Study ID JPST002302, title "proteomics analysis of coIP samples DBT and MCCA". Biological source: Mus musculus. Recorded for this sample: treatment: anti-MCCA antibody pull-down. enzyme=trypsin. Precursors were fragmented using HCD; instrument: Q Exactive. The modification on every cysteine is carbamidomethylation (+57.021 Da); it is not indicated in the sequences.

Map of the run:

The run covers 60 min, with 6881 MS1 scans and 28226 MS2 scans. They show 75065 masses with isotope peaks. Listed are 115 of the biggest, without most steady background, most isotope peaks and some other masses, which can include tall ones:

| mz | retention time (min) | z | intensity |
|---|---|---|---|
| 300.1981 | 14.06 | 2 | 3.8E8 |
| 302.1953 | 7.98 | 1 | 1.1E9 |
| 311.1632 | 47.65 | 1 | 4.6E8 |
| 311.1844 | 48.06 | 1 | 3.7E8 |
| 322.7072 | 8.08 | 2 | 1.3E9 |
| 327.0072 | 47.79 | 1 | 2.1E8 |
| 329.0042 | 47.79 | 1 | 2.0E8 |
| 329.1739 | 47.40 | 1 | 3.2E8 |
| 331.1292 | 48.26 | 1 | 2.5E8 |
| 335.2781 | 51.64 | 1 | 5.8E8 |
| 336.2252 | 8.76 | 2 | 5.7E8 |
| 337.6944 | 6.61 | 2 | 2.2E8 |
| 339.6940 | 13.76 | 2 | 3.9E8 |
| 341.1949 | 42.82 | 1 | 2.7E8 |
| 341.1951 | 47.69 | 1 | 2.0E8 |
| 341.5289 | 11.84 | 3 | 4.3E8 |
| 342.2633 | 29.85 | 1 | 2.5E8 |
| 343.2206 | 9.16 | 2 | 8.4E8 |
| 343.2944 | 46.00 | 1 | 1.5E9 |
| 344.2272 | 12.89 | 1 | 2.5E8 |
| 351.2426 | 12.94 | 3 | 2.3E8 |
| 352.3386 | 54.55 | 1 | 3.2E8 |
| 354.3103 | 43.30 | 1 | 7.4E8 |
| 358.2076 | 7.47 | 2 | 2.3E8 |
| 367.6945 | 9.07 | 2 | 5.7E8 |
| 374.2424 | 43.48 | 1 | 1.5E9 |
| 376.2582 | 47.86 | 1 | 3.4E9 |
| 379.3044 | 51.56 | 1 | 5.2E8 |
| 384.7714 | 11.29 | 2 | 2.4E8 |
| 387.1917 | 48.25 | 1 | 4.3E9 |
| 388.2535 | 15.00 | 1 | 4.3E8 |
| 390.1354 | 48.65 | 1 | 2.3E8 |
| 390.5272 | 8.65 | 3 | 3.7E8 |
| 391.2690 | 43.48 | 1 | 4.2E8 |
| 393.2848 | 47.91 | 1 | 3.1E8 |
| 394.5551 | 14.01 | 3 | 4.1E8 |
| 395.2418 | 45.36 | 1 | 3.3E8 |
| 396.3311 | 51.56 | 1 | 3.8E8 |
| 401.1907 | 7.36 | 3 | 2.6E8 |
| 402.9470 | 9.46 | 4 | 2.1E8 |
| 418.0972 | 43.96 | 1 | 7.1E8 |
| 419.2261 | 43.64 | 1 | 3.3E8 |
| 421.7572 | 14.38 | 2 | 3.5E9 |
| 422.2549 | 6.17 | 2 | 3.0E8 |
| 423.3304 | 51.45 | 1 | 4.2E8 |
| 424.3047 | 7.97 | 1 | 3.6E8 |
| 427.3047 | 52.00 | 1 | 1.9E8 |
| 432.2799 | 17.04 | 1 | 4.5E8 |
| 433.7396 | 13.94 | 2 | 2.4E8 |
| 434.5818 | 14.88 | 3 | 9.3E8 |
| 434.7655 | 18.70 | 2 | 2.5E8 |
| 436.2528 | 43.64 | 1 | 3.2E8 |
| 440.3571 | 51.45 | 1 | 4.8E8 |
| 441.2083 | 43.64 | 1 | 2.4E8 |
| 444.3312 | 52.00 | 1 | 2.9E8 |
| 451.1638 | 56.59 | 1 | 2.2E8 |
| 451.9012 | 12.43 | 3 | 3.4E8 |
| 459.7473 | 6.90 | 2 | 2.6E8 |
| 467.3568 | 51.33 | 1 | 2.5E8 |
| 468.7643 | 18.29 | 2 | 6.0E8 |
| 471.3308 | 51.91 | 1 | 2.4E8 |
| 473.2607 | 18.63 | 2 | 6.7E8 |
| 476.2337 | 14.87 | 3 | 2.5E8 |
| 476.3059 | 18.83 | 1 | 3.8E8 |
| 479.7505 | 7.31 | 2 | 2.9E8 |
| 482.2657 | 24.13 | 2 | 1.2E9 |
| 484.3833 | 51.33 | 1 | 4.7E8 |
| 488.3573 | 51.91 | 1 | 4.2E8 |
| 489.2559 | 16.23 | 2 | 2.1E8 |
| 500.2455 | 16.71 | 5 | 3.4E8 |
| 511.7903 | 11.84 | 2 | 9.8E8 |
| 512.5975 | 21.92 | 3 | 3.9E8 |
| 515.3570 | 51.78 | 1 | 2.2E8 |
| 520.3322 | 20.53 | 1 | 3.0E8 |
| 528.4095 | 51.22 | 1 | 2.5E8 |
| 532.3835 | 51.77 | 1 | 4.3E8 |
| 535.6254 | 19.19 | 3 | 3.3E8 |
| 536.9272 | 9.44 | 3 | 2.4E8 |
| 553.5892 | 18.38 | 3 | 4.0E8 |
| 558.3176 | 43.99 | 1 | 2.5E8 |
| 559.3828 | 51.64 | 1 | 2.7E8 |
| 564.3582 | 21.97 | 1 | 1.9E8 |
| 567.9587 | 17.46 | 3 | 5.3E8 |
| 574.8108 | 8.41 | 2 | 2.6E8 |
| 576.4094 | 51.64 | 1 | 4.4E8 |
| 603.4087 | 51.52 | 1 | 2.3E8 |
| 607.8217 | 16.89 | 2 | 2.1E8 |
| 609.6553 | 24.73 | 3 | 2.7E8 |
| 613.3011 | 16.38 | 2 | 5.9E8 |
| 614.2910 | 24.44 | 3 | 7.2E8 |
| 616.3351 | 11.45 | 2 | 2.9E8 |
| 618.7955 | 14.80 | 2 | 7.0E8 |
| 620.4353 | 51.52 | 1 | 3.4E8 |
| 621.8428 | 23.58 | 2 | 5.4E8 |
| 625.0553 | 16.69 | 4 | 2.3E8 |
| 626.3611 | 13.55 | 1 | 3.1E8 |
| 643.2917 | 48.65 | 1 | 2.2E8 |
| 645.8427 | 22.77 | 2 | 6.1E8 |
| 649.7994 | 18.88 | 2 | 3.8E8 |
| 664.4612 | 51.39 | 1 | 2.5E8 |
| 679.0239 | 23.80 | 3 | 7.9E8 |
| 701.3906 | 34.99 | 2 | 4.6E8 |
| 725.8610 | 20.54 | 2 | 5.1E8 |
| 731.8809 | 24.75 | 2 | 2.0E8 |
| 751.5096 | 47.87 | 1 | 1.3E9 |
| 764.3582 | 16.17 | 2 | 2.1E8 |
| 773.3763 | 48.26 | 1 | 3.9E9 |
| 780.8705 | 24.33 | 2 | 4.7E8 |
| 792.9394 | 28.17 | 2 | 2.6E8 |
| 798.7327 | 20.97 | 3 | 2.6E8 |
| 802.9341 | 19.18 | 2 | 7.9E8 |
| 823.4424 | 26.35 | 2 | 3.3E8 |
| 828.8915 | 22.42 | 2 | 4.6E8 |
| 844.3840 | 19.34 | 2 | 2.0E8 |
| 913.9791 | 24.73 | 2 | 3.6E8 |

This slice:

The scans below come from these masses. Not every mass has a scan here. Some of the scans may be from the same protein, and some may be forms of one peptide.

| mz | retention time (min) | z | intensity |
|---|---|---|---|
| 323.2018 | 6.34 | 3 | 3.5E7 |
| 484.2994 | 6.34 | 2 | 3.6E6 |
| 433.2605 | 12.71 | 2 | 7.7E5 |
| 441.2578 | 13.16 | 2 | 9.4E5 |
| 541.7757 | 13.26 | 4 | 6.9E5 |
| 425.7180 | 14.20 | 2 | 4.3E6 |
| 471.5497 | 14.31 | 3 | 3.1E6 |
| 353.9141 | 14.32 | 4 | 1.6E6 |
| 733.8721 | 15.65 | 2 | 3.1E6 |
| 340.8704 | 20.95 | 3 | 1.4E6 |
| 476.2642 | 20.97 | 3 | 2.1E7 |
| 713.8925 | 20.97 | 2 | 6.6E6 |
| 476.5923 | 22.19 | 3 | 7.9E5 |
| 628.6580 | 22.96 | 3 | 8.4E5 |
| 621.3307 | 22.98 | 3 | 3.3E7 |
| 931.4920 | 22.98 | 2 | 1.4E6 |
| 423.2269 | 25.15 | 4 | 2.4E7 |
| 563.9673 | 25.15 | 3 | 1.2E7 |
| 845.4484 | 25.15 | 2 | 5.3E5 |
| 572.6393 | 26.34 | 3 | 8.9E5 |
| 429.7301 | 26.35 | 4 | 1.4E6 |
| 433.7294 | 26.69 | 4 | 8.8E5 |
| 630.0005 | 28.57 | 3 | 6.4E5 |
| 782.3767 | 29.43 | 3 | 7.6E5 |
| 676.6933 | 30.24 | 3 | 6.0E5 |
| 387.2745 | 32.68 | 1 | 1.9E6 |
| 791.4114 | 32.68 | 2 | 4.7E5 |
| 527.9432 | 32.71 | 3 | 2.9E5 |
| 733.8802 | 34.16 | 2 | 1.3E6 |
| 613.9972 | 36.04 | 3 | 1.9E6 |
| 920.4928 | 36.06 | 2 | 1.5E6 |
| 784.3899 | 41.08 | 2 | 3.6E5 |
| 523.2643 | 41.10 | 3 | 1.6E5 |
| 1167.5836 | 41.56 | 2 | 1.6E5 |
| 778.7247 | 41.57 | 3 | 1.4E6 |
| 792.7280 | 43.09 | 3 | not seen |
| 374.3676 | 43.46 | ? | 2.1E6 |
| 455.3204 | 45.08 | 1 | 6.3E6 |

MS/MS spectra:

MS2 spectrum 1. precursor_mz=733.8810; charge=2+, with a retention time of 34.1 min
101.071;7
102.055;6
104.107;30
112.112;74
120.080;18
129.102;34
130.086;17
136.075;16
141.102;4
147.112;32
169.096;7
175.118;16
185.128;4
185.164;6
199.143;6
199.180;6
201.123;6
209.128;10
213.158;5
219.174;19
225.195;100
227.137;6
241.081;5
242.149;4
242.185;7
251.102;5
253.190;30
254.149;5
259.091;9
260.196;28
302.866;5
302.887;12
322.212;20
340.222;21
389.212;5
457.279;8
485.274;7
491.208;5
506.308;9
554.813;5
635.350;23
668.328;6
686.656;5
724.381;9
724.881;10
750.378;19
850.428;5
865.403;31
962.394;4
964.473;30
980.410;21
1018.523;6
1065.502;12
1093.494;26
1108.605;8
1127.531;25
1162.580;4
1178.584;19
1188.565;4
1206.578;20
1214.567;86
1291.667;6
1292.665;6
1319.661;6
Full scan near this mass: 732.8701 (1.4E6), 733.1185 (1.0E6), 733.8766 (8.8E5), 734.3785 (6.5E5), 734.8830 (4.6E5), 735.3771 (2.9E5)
Potential peptides:
* (+26.02)-LLSYVDDEAFIR (80%)
From: Glycogen phosphorylase, muscle form (Pygm, Q9WUB3), if the peptide is right
Peak identities: Imm-E (102.055), a1 (112.112), Imm-F (120.080), Imm-Y (136.075), y1 (175.118), int(LS) (201.123), a2 (225.195), int(SY) (251.102), b2 (253.190), b3-H2O (322.212), b3 (340.222), b4-H2O (485.274), y4 (506.308), y5 (635.350), y6 (750.378), y7 (865.403), y8 (964.473), y9 (1127.531), y10 (1214.567)

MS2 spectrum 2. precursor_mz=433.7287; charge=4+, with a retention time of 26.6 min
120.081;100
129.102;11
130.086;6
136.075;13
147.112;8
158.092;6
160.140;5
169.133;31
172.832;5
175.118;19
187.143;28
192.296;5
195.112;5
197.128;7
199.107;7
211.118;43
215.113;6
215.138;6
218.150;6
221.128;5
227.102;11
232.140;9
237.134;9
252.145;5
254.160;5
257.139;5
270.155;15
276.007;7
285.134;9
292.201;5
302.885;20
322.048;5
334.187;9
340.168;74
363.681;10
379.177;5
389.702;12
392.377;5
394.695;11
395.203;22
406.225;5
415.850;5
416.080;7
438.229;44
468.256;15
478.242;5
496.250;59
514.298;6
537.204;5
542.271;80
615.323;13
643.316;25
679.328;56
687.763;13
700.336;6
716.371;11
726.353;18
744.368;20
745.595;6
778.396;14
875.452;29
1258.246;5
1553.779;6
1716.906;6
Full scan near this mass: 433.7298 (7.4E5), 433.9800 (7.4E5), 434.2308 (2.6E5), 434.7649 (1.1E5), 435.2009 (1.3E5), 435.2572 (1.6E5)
Potential peptides:
* (+42.01)-ARPEFTLPVHFYGR (85%)
From: Glycogen phosphorylase, muscle form (Pygm, Q9WUB3)
Peak identities: Imm-F (120.081), Imm-Y (136.075), y1-NH3 (158.092), int(PV-CO) (169.133), y1 (175.118), int(TL-CO) (187.143), int(PV) (197.128), int(PE-CO) (199.107), y2-NH3 (215.113), int(TL) (215.138), int(PE) (227.102), y2 (232.140), int(VH) (237.134), b2-H2O (252.145), int(RP) (254.160), int(HF-CO) (257.139), b2 (270.155), int(HF) (285.134), int(PVH) (334.187), y5²⁺ (340.168), b6-H2O²⁺ (363.681), y6²⁺ (389.702), y3 (395.203), y7²⁺ (438.229), a4 (468.256), b4-H2O (478.242), b4 (496.250), y4 (542.271), a5 (615.323), b5 (643.316), y5 (679.328), a6 (716.371), b6-H2O (726.353), b6 (744.368), y6 (778.396), y7 (875.452)

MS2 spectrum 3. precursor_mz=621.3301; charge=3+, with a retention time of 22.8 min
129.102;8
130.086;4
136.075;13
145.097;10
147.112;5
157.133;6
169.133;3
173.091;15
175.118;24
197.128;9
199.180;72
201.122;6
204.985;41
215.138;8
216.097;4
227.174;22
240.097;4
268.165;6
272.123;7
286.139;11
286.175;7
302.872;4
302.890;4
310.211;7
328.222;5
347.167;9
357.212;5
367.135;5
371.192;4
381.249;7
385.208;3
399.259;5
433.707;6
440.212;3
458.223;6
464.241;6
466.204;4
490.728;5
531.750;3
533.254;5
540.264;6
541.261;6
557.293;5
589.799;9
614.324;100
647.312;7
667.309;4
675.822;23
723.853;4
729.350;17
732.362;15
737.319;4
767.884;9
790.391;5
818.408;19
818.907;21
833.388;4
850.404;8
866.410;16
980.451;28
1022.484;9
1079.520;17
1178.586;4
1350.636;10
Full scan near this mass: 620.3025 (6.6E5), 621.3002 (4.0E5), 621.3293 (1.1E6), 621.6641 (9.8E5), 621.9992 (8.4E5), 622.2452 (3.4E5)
Potential peptides:
* LITAIGDVVNHDPAVGDR (99%)
From: Glycogen phosphorylase, muscle form (Pygm, Q9WUB3)
Peak identities: int(TA-CO) (145.097), int(TA) (173.091), y1 (175.118), int(IT-H2O) (197.128), a2 (199.180), int(IT) (215.138), b2 (227.174), int(PAV) (268.165), int(GDV) (272.123), int(IGD) (286.139), int(ITA) (286.175), b3-H2O (310.211), b3 (328.222), y3 (347.167), int(NHD) (367.135), int(GDVV) (371.192), b4-H2O (381.249), int(IGDV) (385.208), b4 (399.259), y8²⁺ (433.707), int(PAVGD) (440.212), int(VNHD) (466.204), y9²⁺ (490.728), y10-NH3²⁺ (531.750), y10²⁺ (540.264), y11²⁺ (589.799), y6 (614.324), y12²⁺ (647.312), y13-NH3²⁺ (667.309), y13²⁺ (675.822), y14-NH3²⁺ (723.853), y7 (729.350), y14²⁺ (732.362), y15²⁺ (767.884), y16²⁺ (818.408), y16²⁺ isotope (818.907), y8 (866.410), y9 (980.451), y10 (1079.520), y11 (1178.586), y13 (1350.636)

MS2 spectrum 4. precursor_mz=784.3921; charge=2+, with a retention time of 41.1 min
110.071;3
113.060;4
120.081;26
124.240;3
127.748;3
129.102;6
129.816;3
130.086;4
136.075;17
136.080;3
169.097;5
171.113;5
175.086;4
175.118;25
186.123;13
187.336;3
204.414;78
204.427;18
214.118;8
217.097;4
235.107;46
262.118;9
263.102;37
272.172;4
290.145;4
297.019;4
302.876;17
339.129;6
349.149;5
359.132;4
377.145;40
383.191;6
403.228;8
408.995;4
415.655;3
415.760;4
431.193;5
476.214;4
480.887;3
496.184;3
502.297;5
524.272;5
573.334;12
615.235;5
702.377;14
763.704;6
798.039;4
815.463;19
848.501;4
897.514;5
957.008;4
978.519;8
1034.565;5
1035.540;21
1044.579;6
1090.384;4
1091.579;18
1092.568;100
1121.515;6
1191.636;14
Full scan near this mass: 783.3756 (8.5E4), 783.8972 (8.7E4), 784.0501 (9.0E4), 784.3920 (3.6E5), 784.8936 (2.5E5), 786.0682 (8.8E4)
Potential peptides:
* DFNVGGYIQ(+0.98)AVLDR (99%)
From: Glycogen phosphorylase, muscle form (Pygm, Q9WUB3)
Peak identities: Imm-F (120.081), Imm-Y (136.075), int(AV) (171.113), y1 (175.118), int(NV-CO) (186.123), int(NV) (214.118), a2 (235.107), int(FN) (262.118), b2 (263.102), y2 (290.145), a3 (349.149), b3-H2O (359.132), b3 (377.145), y3 (403.228), b4 (476.214), y4 (502.297), y5 (573.334), y6 (702.377), y7 (815.463), y8 (978.519), y9 (1035.540), y10 (1092.568), y11 (1191.636)

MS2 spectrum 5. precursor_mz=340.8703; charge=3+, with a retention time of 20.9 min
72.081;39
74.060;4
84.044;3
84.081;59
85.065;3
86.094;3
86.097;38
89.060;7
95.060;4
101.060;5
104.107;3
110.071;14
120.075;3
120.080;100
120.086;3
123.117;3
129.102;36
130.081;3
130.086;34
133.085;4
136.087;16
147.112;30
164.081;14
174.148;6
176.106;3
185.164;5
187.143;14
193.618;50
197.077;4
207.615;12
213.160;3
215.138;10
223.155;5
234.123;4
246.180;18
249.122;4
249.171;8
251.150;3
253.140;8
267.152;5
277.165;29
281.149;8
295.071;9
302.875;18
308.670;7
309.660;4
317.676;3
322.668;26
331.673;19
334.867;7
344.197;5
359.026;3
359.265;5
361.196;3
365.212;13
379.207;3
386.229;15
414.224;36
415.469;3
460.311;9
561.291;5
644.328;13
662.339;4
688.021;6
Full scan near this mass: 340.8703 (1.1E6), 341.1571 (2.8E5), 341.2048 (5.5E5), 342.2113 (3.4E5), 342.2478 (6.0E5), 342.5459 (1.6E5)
Potential peptides:
* (+26.02)-HLHFTLVK (85%)
From: Glycogen phosphorylase, muscle form (Pygm, Q9WUB3) (or a close relative)
Peak identities: Imm-V (72.081), y1²⁺ (74.060), Imm-K-NH3 (84.081), Imm-L/I (86.097), Imm-H (110.071), Imm-F (120.080), y1-H2O (129.102), b2-H2O²⁺ (130.081), y1-NH3 (130.086), a1 (136.087), y1 (147.112), b1 (164.081), int(LV-CO) (185.164), int(TL-CO) (187.143), b3²⁺ (207.615), int(LV) (213.160), int(TL) (215.138), int(LH-CO) (223.155), y2 (246.180), int(FT) (249.122), a2 (249.171), int(LH) (251.150), b2 (277.165), b4²⁺ (281.149), b5-H2O²⁺ (322.668), b5²⁺ (331.673), prec-H2O³⁺ (334.867), y3 (359.265), b6-H2O²⁺ (379.207), a3 (386.229), b3 (414.224), y4 (460.311), b4 (561.291), b5-H2O (644.328), b5 (662.339)

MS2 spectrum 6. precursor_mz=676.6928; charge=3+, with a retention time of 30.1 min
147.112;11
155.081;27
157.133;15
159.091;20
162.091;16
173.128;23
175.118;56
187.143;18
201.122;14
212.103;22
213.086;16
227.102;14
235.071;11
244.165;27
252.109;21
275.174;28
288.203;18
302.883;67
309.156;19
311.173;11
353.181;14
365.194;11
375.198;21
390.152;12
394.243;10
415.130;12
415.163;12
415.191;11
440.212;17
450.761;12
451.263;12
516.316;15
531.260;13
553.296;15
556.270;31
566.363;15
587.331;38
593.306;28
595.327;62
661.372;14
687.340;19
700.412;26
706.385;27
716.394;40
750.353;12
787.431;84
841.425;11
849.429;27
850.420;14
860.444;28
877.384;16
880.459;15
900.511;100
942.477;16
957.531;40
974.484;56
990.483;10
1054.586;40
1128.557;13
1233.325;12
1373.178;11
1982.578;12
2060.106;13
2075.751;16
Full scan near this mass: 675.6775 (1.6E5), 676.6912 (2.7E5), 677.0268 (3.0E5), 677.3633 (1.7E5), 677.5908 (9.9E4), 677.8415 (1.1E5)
Potential peptides:
* RW(+31.99)LVLCNPGLAEVIAER (85%)
From: Glycogen phosphorylase, muscle form (Pygm, Q9WUB3)
Peak identities: int(PG) (155.081), Imm-W (159.091), y1 (175.118), int(NP) (212.103), y3 (375.198), y8²⁺ (450.761), y8²⁺ isotope (451.263), b9-NH3²⁺ (556.270), b4 (587.331), b5 (700.412), y6 (716.394), y7 (787.431), b6 (860.444), y8 (900.511), y9 (957.531), b7 (974.484), y10 (1054.586), b9 (1128.557)

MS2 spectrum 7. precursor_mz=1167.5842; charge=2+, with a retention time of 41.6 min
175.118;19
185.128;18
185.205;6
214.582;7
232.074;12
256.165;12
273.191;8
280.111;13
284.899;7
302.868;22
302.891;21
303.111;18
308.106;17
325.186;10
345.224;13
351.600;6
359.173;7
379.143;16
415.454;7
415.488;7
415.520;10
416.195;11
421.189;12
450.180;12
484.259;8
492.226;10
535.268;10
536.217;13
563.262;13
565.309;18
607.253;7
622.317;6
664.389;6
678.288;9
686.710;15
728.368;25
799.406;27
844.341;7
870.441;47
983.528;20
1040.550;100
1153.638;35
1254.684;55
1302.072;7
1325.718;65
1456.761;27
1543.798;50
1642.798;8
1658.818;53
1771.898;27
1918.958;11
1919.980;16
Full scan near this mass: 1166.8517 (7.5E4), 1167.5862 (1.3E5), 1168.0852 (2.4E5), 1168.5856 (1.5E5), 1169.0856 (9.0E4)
Potential peptides:
* LAACFLDSMATLGLAAYGYGIR (99%)
From: Glycogen phosphorylase, muscle form (Pygm, Q9WUB3) (or a close relative)
Peak identities: y1 (175.118), b2 (185.128), int(AC) (232.074), b3 (256.165), int(CF-CO) (280.111), int(AAC) (303.111), int(CF) (308.106), y3 (345.224), int(ACF) (379.143), b4 (416.195), int(CFL) (421.189), int(AACF) (450.180), int(ACFL) (492.226), a5 (535.268), int(CFLD) (536.217), b5 (563.262), y5 (565.309), y6 (728.368), y7 (799.406), y8 (870.441), y9 (983.528), y10 (1040.550), y11 (1153.638), y12 (1254.684), y13 (1325.718), y14 (1456.761), y15 (1543.798), y16 (1658.818), y17 (1771.898), y18 (1918.958)

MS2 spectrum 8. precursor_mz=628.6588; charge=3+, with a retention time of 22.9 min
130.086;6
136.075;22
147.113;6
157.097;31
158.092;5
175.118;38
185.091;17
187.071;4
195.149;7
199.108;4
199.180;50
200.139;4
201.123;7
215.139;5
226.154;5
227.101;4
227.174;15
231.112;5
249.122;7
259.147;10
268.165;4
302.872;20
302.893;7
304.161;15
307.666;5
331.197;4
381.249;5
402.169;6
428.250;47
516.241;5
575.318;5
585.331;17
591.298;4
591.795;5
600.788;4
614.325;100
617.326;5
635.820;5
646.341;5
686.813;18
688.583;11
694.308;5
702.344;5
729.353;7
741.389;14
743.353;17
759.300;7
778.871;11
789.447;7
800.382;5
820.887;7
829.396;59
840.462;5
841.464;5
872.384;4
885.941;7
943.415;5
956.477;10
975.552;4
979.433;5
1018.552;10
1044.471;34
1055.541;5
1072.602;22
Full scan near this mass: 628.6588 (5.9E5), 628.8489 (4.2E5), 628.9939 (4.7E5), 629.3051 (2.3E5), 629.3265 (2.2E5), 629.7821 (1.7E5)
Compared with scan 3, this peptide measures about 21.99 Da heavier. The peaks in common include scan 3's b2, y1, y6 and y7. Shifted by that mass, divided by the ion's charge: scan 3's y13²⁺ to 686.813, y14²⁺ to 743.353, y15²⁺ to 778.871, y16²⁺ to 829.396.
Potential peptides:
* LITAIGDVVNHDPAVGDR + a sodium ion in place of a proton (+21.982 Da) (site open) (90%)
From: Glycogen phosphorylase, muscle form (Pygm, Q9WUB3)
Peak identities: int(VG) (157.097), y1-NH3 (158.092), y1 (175.118), a2 (199.180), int(IT) (215.139), b2 (227.174), int(PAV) (268.165), y6²⁺ (307.666), b4-H2O (381.249), y6 (614.325), b12²⁺ (635.820), y13²⁺ (686.813), y7 (729.353), y14²⁺ (743.353), y15²⁺ (778.871), y16-NH3²⁺ (820.887), y16²⁺ (829.396), y17²⁺ (885.941), b10 (1018.552)

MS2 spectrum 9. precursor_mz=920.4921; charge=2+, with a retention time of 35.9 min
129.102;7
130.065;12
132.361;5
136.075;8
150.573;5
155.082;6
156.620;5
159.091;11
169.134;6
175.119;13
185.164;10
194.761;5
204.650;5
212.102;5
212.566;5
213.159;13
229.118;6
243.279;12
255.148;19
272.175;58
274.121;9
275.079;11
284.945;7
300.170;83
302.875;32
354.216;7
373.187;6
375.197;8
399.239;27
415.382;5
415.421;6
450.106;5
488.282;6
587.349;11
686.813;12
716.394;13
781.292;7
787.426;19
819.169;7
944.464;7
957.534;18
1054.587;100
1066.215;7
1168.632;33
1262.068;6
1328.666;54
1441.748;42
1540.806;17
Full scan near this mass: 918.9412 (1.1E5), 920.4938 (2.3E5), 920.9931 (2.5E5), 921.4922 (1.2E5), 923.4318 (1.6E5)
Relative to scan 6, this peptide measures about 188.09 Da lighter. Shared peaks include that scan's y1, y3, y6, y7, y9 and y10. Moved by the same mass: that scan's b4 to 399.239 (b3 here).
Potential peptides:
* WLVLCNPGLAEVIAER (99%)
From: Glycogen phosphorylase, muscle form (Pygm, Q9WUB3)
Peak identities: int(PG) (155.082), Imm-W (159.091), y1 (175.119), int(LV-CO) (185.164), int(NP) (212.102), int(LV) (213.159), int(EV) (229.118), a2 (272.175), int(LC) (274.121), int(CN) (275.079), b2 (300.170), int(VLC) (373.187), y3 (375.197), b3 (399.239), y4 (488.282), y5 (587.349), y6 (716.394), y7 (787.426), y9 (957.534), y10 (1054.587), y11 (1168.632), y12 (1328.666), y13 (1441.748), y14 (1540.806)

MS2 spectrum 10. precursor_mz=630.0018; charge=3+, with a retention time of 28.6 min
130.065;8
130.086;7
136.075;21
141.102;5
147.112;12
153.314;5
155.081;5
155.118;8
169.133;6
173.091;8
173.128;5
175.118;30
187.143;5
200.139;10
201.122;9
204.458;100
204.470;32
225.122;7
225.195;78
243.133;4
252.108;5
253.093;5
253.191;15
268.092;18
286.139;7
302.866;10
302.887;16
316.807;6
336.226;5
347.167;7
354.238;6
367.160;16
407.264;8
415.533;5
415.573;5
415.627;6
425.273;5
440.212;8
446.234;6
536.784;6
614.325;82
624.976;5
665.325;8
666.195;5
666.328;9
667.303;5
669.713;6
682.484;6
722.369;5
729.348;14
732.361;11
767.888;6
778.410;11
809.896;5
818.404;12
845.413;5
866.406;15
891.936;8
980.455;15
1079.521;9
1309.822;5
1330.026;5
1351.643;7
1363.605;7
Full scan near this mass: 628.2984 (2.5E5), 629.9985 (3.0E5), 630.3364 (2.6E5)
Against scan 3, the neutral mass is about 26.02 Da heavier. Recurring here: that scan's y6, y7, y8, y9, y10, y14²⁺, y15²⁺ and y16²⁺. Moved by the same mass: that scan's b2 to 253.191, b3 to 354.238, b4 to 425.273.
Potential peptides:
* (+26.02)-LITAIGDVVNHDPAVGDR (85%)
From: Glycogen phosphorylase, muscle form (Pygm, Q9WUB3)
Peak identities: int(TA-H2O) (155.081), int(TA) (173.091), y1 (175.118), a2 (225.195), int(NH) (252.108), int(HD) (253.093), b2 (253.191), int(IGD) (286.139), b3-H2O (336.226), y3 (347.167), b3 (354.238), b4-H2O (407.264), b4 (425.273), int(PAVGD) (440.212), y4 (446.234), y6 (614.325), y13-NH3²⁺ (667.303), y7 (729.348), y14²⁺ (732.361), y15²⁺ (767.888), y16-NH3²⁺ (809.896), y16²⁺ (818.404), y8 (866.406), y9 (980.455), y10 (1079.521)

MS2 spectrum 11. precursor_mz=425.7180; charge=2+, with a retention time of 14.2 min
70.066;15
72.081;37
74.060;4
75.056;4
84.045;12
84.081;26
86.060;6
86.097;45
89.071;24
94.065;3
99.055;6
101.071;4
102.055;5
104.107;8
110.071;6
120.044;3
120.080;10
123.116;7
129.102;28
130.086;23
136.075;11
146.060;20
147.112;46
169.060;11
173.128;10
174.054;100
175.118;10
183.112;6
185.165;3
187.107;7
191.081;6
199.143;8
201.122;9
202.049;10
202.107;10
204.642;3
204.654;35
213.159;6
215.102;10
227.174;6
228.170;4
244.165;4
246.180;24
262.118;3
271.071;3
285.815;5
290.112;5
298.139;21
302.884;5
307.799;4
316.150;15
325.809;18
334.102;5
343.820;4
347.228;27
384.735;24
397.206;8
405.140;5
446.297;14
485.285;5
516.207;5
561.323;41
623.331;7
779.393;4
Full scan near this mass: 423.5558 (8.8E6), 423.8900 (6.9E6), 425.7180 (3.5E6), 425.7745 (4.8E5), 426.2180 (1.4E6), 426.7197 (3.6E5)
Potential peptides:
* AW(+31.99)DVTVK (90%)
From: Glycogen phosphorylase, muscle form (Pygm, Q9WUB3)
Peak identities: Imm-V (72.081), Imm-T (74.060), Imm-K-NH3 (84.081), y1-H2O (129.102), y1-NH3 (130.086), y1 (147.112), y2-H2O (228.170), y2 (246.180), a2 (262.118), b2 (290.112), int(DVT-H2O) (298.139), int(DVT) (316.150), y3 (347.228), b3 (405.140), y4 (446.297), y5 (561.323), y6 (779.393)

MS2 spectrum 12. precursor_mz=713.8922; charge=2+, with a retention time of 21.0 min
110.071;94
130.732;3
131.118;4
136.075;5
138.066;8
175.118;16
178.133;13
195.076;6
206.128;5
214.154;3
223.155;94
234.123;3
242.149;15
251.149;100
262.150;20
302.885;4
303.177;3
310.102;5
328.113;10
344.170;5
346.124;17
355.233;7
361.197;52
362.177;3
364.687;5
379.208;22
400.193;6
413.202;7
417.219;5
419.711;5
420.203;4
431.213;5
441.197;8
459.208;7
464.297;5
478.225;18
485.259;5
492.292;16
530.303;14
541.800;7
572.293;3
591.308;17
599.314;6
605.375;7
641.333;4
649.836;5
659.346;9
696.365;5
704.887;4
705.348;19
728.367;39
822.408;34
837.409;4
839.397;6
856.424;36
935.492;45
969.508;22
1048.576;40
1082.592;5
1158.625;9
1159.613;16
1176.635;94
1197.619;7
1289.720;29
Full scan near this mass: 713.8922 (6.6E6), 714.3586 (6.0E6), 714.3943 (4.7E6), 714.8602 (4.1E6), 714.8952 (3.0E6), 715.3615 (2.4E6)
Potential peptides:
* HLQIIYEINQR (99%)
From: Glycogen phosphorylase, muscle form (Pygm, Q9WUB3)
Peak identities: Imm-H (110.071), Imm-Y (136.075), y1 (175.118), int(LQ-CO) (214.154), a2 (223.155), int(LQ) (242.149), b2 (251.149), y2 (303.177), int(LQI) (355.233), b3-H2O (361.197), b3-NH3 (362.177), b3 (379.208), y3-NH3 (400.193), y3 (417.219), a4 (464.297), b4 (492.292), y4 (530.303), b5 (605.375), y5-H2O (641.333), y5 (659.346), prec-H2O²⁺ (704.887), y6 (822.408), y7 (935.492), y8 (1048.576), y9-H2O (1158.625), y9-NH3 (1159.613), y9 (1176.635), y10 (1289.720)
Probably co-isolated: ETDLLQHLSESR [z=2] - y2 (262.150), b3 (346.124), b4 (459.208), y4 (478.225), b5 (572.293), y5 (591.308), y6 (728.367), b7 (837.409), y7 (856.424), y8 (969.508), y9 (1082.592), y10 (1197.619)

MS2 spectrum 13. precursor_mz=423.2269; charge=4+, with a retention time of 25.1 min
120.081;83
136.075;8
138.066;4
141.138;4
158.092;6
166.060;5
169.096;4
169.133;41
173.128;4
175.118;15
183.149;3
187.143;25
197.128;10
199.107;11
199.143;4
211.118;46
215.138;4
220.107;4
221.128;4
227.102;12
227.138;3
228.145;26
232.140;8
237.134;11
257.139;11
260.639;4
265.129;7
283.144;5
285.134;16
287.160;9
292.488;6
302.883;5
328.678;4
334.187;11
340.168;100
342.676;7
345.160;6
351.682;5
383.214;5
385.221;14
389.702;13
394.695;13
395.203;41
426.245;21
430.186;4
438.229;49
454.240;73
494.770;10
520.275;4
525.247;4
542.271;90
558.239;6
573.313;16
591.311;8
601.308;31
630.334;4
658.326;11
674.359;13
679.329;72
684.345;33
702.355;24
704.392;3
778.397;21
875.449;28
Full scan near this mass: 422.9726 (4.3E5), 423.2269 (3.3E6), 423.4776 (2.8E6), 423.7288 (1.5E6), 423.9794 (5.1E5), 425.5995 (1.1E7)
Relative to scan 2, the neutral mass is about 42.01 Da lighter. The peaks in common include that scan's y3, y4, y5, y5²⁺, y6, y6²⁺, y7 and y7²⁺. Shifted by that mass: scan 2's b2 to 228.145, b4 to 454.240, b5 to 601.308, b6 to 702.355.
Potential peptides:
* ARPEFTLPVHFYGR (99%)
From: Glycogen phosphorylase, muscle form (Pygm, Q9WUB3)
Peak identities: Imm-F (120.081), Imm-Y (136.075), y1-NH3 (158.092), int(PV-CO) (169.133), y1 (175.118), int(TL-CO) (187.143), int(PV) (197.128), int(PE-CO) (199.107), b2-NH3 (211.118), int(TL) (215.138), int(PE) (227.102), b2 (228.145), y2 (232.140), int(VH) (237.134), int(HF-CO) (257.139), int(HF) (285.134), y7³⁺ (292.488), int(PVH) (334.187), y5²⁺ (340.168), b6-H2O²⁺ (342.676), b6²⁺ (351.682), y6²⁺ (389.702), y3 (395.203), a4 (426.245), y7²⁺ (438.229), b4 (454.240), y8²⁺ (494.770), y4-NH3 (525.247), y4 (542.271), a5 (573.313), b5 (601.308), a6 (674.359), y5 (679.329), b6-H2O (684.345), b6 (702.355), y6 (778.397), y7 (875.449)

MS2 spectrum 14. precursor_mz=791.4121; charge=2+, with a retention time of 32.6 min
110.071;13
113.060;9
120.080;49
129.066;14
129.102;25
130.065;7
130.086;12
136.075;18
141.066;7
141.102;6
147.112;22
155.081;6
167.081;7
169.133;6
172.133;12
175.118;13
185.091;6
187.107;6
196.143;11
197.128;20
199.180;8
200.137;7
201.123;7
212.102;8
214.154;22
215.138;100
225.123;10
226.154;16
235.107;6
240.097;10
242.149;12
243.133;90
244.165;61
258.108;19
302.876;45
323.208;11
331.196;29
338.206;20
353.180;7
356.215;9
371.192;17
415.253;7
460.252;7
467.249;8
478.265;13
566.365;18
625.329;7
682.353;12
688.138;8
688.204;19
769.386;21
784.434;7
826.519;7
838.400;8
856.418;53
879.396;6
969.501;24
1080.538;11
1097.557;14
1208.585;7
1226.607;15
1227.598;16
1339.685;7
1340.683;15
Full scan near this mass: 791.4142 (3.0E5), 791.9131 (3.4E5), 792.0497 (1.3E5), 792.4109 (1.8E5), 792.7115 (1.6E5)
Potential peptides:
* Q(+0.98)IIEQLSSGFFSPK (99%)
From: Glycogen phosphorylase, muscle form (Pygm, Q9WUB3)
Peak identities: Imm-F (120.080), y1-H2O (129.102), y1-NH3 (130.086), y1 (147.112), int(SP-H2O) (167.081), int(SP) (185.091), int(LS) (201.123), int(QL-CO) (214.154), a2 (215.138), b2-H2O (225.123), y2-H2O (226.154), int(FS) (235.107), int(EQ-H2O) (240.097), int(QL) (242.149), b2 (243.133), y2 (244.165), int(EQ) (258.108), y3 (331.196), b3-H2O (338.206), int(IEQ-H2O) (353.180), b3 (356.215), int(IEQ) (371.192), y4-H2O (460.252), b4-H2O (467.249), y4 (478.265), y5 (625.329), y6 (682.353), y7 (769.386), y8-H2O (838.400), y8 (856.418), y9 (969.501), y10-NH3 (1080.538), y10 (1097.557), y11-H2O (1208.585), y11 (1226.607), y12 (1339.685)

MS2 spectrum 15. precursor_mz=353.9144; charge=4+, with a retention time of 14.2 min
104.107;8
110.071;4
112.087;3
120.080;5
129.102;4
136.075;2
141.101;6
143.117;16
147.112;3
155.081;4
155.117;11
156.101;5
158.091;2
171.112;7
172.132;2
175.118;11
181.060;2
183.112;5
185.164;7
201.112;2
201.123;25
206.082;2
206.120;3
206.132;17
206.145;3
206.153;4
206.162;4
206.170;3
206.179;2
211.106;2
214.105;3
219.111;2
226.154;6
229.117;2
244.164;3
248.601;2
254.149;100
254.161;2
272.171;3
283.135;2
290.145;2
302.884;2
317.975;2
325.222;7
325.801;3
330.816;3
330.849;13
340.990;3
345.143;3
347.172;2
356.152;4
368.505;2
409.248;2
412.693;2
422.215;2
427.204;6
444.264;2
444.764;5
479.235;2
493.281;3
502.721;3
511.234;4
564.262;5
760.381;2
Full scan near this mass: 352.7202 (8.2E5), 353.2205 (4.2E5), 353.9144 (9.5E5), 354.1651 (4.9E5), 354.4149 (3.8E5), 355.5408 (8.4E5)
Potential peptides:
* DIVNM(+15.99)LM(+15.99)HHDR (99%)
From: Glycogen phosphorylase, muscle form (Pygm, Q9WUB3)
Peak identities: Imm-H (110.071), Imm-R-NH3 (112.087), y1-NH3 (158.091), y1 (175.118), a2 (201.123), b2-H2O (211.106), y3²⁺ (214.105), b2 (229.117), y2 (290.145), y5²⁺ (356.152), y6²⁺ (412.693), y3 (427.204), y4 (564.262), y6-CH4SO (760.381)

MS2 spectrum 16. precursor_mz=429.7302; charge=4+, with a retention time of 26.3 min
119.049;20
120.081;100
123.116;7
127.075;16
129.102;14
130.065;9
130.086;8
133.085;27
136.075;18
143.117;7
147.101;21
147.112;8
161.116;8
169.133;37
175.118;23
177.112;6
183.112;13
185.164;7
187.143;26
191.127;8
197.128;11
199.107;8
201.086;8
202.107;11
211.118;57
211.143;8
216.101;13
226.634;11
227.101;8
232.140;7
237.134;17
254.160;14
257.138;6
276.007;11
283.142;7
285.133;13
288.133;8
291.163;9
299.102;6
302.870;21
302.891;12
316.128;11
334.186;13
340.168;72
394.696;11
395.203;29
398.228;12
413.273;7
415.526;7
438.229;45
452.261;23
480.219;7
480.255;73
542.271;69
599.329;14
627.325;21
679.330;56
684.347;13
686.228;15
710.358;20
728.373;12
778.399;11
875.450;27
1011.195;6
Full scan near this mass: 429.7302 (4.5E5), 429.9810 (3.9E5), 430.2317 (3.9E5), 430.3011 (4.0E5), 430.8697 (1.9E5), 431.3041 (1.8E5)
Relative to scan 13, the neutral mass is about 26.01 Da heavier. Shared peaks include that scan's y2, y3, y4, y5, y5²⁺, y6, y7 and y7²⁺. Moved by the same mass: scan 13's b2 to 254.160, b4 to 480.255, b5 to 627.325, b6 to 728.373.
Potential peptides:
* (+26.02)-ARPEFTLPVHFYGR (85%)
From: Glycogen phosphorylase, muscle form (Pygm, Q9WUB3)
Peak identities: Imm-F (120.081), Imm-Y (136.075), int(PV-CO) (169.133), y1 (175.118), int(PV) (197.128), int(PE-CO) (199.107), int(LP) (211.143), int(PE) (227.101), y2 (232.140), b2-NH3 (237.134), b2 (254.160), int(HF-CO) (257.138), int(HF) (285.133), b3-NH3 (334.186), y5²⁺ (340.168), y3 (395.203), y7²⁺ (438.229), a4 (452.261), b4 (480.255), y4 (542.271), a5 (599.329), b5 (627.325), y5 (679.330), b6-H2O (710.358), b6 (728.373), y6 (778.399), y7 (875.450)

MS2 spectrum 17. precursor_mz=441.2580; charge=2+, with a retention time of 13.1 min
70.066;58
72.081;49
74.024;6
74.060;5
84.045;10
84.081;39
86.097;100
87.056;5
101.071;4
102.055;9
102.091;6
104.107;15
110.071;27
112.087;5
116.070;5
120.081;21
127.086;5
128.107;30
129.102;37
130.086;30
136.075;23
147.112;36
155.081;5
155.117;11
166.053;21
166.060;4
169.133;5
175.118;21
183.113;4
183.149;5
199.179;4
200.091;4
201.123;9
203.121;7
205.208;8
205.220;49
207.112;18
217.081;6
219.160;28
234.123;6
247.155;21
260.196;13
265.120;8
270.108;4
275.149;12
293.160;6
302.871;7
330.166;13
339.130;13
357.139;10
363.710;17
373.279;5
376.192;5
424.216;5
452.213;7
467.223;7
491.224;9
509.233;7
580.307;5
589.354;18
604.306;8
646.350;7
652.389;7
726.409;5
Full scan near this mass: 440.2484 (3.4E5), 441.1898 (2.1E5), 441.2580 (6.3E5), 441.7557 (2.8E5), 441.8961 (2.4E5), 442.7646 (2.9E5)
Potential peptides:
* (+42.01)-IHSEILK (90%)
From: Glycogen phosphorylase, muscle form (Pygm, Q9WUB3)
Peak identities: Imm-E-H2O (84.045), Imm-K-NH3 (84.081), Imm-L/I (86.097), Imm-E (102.055), Imm-H (110.071), a1 (128.107), y1-H2O (129.102), y1-NH3 (130.086), y1 (147.112), y2 (260.196), b2-H2O (275.149), b2 (293.160), int(SEI) (330.166), y6²⁺ (363.710), y3 (373.279), int(HSEI) (467.223), b4-H2O (491.224), b4 (509.233), y5 (589.354), b5-H2O (604.306), y6 (726.409)

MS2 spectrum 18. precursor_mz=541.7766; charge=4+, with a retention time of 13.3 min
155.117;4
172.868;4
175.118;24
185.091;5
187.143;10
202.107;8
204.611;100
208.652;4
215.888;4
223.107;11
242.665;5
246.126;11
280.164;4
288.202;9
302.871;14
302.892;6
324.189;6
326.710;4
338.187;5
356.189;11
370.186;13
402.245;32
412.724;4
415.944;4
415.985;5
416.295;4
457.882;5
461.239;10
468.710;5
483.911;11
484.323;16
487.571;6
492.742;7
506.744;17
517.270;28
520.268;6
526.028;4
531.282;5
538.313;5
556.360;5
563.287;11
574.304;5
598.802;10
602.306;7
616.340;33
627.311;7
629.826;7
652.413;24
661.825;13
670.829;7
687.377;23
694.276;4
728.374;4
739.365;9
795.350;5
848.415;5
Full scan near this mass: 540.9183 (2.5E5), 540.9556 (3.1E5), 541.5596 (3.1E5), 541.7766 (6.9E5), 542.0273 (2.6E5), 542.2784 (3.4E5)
Potential peptides:
* RINM(+15.99)AHLCIAGSHAVN(+0.98)GVAR (99%)
From: Glycogen phosphorylase, muscle form (Pygm, Q9WUB3)
Peak identities: y1 (175.118), b6²⁺ (370.186), y4 (402.245), y8²⁺ (412.724), b8²⁺ (506.744), y5 (517.270), y11²⁺ (520.268), b9²⁺ (563.287), b10²⁺ (598.802), b5 (602.306), y6 (616.340), b11²⁺ (627.311), b12-H2O²⁺ (661.825), b12²⁺ (670.829), y7 (687.377), b6 (739.365)

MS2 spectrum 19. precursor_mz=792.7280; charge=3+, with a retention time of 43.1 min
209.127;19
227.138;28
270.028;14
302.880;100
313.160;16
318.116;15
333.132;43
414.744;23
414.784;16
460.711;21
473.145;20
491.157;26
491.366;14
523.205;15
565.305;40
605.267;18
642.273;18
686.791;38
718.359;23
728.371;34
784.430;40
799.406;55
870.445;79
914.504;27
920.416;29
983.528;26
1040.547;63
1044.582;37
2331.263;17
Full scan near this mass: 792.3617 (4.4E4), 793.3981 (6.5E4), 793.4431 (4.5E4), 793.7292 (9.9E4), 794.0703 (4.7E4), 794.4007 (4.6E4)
Potential peptides:
* (+42.01)-LAACFLDSMATLGLAAYGYGIR (35%)
From: Glycogen phosphorylase, muscle form (Pygm, Q9WUB3) (or a close relative), if the peptide is right
Peak identities: b2-H2O (209.127), b2 (227.138), y5 (565.305), b5 (605.267), b6 (718.359), y6 (728.371), y7 (799.406), y8 (870.445), b8 (920.416), y9 (983.528), y10 (1040.547)

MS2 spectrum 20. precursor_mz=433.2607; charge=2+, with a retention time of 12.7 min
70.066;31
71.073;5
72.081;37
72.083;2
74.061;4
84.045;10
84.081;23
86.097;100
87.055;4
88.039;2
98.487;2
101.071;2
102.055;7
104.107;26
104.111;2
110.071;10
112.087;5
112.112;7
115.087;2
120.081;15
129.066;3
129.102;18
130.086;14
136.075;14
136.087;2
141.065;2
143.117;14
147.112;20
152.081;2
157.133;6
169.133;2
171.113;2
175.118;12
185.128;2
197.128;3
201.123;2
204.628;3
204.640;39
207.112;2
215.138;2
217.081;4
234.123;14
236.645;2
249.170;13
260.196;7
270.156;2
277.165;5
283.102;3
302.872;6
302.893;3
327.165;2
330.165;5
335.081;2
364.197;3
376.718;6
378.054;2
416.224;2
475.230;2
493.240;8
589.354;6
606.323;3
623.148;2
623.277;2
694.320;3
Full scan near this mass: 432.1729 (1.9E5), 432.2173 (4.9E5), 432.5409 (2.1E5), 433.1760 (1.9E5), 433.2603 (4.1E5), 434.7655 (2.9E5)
Against scan 17, the neutral mass is about 15.99 Da lighter. The peaks in common include scan 17's y1, y2 and y5. Shifted by that mass: scan 17's b2 to 277.165, b4 to 493.240.
Potential peptides:
* (+26.02)-IHSEILK (80%)
From: Glycogen phosphorylase, muscle form (Pygm, Q9WUB3), if the peptide is right
Peak identities: Imm-E-H2O (84.045), Imm-K-NH3 (84.081), Imm-L/I (86.097), Imm-E (102.055), Imm-H (110.071), a1 (112.112), y1-H2O (129.102), y1-NH3 (130.086), y1 (147.112), a2 (249.170), y2 (260.196), b2 (277.165), int(SEI) (330.165), b3 (364.197), b4-H2O (475.230), b4 (493.240), y5 (589.354), b5 (606.323)

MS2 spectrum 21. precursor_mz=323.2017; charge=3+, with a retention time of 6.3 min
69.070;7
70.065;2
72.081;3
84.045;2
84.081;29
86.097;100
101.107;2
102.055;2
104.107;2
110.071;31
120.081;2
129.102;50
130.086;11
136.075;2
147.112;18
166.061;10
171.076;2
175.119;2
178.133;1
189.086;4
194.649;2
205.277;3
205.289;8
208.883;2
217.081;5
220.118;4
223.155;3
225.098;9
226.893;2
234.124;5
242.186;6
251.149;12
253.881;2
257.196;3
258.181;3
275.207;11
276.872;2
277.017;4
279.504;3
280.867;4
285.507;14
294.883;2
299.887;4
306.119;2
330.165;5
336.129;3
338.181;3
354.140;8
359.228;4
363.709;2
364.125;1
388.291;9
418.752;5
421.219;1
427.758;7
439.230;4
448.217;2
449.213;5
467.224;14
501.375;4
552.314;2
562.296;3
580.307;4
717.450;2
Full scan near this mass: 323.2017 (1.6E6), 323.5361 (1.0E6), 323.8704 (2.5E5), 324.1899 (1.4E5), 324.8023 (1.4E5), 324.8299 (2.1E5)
Potential peptides:
* IHSEILKK (99%)
From: Glycogen phosphorylase, muscle form (Pygm, Q9WUB3)
Peak identities: Imm-E-H2O (84.045), Imm-K-NH3 (84.081), Imm-L/I (86.097), Imm-K (101.107), Imm-E (102.055), Imm-H (110.071), y1-H2O (129.102), y1-NH3 (130.086), y1 (147.112), int(SE-CO) (189.086), y3²⁺ (194.649), int(SE) (217.081), a2 (223.155), int(HS) (225.098), int(LK) (242.186), b2 (251.149), y2-H2O (257.196), y2-NH3 (258.181), y2 (275.207), y7³⁺ (285.507), int(SEI) (330.165), int(HSE-H2O) (336.129), b3 (338.181), int(HSE) (354.140), y6²⁺ (359.228), y3 (388.291), y7-H2O²⁺ (418.752), y7²⁺ (427.758), a4 (439.230), b4-H2O (449.213), b4 (467.224), y4 (501.375), a5 (552.314), b5-H2O (562.296), b5 (580.307), y6 (717.450)

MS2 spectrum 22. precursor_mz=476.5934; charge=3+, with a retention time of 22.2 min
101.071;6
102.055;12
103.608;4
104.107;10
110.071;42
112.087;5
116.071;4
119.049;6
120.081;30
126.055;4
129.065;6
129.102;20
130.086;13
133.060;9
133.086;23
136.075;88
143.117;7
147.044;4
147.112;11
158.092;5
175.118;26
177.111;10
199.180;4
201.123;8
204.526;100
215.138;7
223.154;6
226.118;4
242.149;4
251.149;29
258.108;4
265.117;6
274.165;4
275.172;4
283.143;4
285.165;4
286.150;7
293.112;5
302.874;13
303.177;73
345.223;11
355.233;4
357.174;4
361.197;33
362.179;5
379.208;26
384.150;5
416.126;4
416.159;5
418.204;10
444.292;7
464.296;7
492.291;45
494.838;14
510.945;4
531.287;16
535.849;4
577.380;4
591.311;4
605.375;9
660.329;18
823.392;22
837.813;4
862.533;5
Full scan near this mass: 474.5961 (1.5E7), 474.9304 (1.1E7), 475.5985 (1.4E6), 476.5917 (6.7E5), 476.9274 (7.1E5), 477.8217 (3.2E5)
Against scan 12, the neutral mass is about 0.99 Da heavier. The peaks in common include scan 12's b2, b3, b4, b5, y1 and y2. Moved by the same mass: that scan's y3 to 418.204, y4 to 531.287, y5 to 660.329, y6 to 823.392.
Potential peptides:
* HLQIIYEIN(+0.98)QR (99%)
From: Glycogen phosphorylase, muscle form (Pygm, Q9WUB3)
Peak identities: Imm-Q (101.071), Imm-E (102.055), Imm-H (110.071), Imm-R-NH3 (112.087), Imm-Y (136.075), y1-NH3 (158.092), y1 (175.118), a2 (223.154), int(LQ) (242.149), b2 (251.149), int(YE-CO) (265.117), y2-H2O (285.165), y2-NH3 (286.150), int(YE) (293.112), y2 (303.177), int(LQI) (355.233), int(IN(+0.98)Q) (357.174), b3-H2O (361.197), b3-NH3 (362.179), b3 (379.208), y3 (418.204), a4 (464.296), b4 (492.291), y4 (531.287), a5 (577.380), b5 (605.375), y5 (660.329), y6 (823.392)

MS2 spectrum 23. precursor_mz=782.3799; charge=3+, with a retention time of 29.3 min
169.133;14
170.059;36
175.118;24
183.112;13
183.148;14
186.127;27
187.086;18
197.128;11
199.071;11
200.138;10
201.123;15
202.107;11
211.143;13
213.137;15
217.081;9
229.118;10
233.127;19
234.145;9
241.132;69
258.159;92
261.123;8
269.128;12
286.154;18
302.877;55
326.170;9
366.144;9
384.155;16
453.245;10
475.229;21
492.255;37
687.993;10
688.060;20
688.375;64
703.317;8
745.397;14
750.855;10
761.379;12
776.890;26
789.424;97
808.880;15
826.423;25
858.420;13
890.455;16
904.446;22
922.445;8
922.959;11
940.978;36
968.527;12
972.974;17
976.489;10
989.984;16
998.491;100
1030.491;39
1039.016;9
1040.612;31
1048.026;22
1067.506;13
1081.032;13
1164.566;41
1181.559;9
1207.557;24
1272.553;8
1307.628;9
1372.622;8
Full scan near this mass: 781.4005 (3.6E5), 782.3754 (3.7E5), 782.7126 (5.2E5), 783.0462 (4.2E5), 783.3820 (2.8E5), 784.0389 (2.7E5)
Potential peptides: none found

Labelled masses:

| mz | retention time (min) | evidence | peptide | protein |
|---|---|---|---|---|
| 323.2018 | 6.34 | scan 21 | IHSEILKK | Pygm |
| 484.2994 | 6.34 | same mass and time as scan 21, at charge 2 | IHSEILKK | Pygm |
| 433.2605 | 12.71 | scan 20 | (+26.02)-IHSEILK (uncertain) | Pygm, if the peptide is right |
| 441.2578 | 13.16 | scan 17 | (+42.01)-IHSEILK | Pygm |
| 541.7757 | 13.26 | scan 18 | RINM(+15.99)AHLCIAGSHAVN(+0.98)GVAR | Pygm |
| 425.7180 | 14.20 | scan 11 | AW(+31.99)DVTVK | Pygm |
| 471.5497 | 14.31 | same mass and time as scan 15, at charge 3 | DIVNM(+15.99)LM(+15.99)HHDR | Pygm |
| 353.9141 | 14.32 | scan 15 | DIVNM(+15.99)LM(+15.99)HHDR | Pygm |
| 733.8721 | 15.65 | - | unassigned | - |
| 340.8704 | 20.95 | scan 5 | (+26.02)-HLHFTLVK | Pygm (or a close relative) |
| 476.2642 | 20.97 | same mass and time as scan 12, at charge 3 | HLQIIYEINQR | Pygm |
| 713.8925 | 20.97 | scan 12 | HLQIIYEINQR | Pygm |
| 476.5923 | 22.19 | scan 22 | HLQIIYEIN(+0.98)QR | Pygm |
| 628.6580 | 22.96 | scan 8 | LITAIGDVVNHDPAVGDR + a sodium ion in place of a proton (+21.982 Da) (site open) | Pygm |
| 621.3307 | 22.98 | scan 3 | LITAIGDVVNHDPAVGDR | Pygm |
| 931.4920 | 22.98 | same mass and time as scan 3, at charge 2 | LITAIGDVVNHDPAVGDR | Pygm |
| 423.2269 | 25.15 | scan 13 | ARPEFTLPVHFYGR | Pygm |
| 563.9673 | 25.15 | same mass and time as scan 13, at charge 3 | ARPEFTLPVHFYGR | Pygm |
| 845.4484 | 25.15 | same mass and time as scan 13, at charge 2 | ARPEFTLPVHFYGR | Pygm |
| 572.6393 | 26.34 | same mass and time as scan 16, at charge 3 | (+26.02)-ARPEFTLPVHFYGR | Pygm |
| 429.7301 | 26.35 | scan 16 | (+26.02)-ARPEFTLPVHFYGR | Pygm |
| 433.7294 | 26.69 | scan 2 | (+42.01)-ARPEFTLPVHFYGR | Pygm |
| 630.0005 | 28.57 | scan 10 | (+26.02)-LITAIGDVVNHDPAVGDR | Pygm |
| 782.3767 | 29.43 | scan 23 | unassigned | - |
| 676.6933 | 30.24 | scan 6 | RW(+31.99)LVLCNPGLAEVIAER | Pygm |
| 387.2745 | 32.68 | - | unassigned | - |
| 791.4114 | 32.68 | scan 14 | Q(+0.98)IIEQLSSGFFSPK | Pygm |
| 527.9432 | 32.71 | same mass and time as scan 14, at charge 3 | Q(+0.98)IIEQLSSGFFSPK | Pygm |
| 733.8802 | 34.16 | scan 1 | (+26.02)-LLSYVDDEAFIR (uncertain) | Pygm, if the peptide is right |
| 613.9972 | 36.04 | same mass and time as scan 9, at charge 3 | WLVLCNPGLAEVIAER | Pygm |
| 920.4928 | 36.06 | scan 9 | WLVLCNPGLAEVIAER | Pygm |
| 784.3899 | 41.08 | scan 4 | DFNVGGYIQ(+0.98)AVLDR | Pygm |
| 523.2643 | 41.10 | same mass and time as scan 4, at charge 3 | DFNVGGYIQ(+0.98)AVLDR | Pygm |
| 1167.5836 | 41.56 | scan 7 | LAACFLDSMATLGLAAYGYGIR | Pygm (or a close relative) |
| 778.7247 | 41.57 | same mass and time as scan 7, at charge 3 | LAACFLDSMATLGLAAYGYGIR | Pygm (or a close relative) |
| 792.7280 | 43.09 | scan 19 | (+42.01)-LAACFLDSMATLGLAAYGYGIR (only a guess) | Pygm (or a close relative), if the peptide is right |
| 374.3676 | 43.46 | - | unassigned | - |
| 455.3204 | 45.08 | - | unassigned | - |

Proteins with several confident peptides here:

- Scans 2, 3, 4, 5, 6, 7, 8, 9, 10, 11, 12, 13, 14, 15, 16, 17, 18, 21 and 22: 14 peptides of Glycogen phosphorylase, muscle form (Pygm, Q9WUB3). These scans cover residues 35-42, 140-161, 193-206, 257-270, 365-371, 400-410, 439-466, 491-507, 623-640, 741-754 and 761-771 of its 842 residues. 2 of the peptides could also come from a close relative. Scans 1, 19 and 20 may belong here too.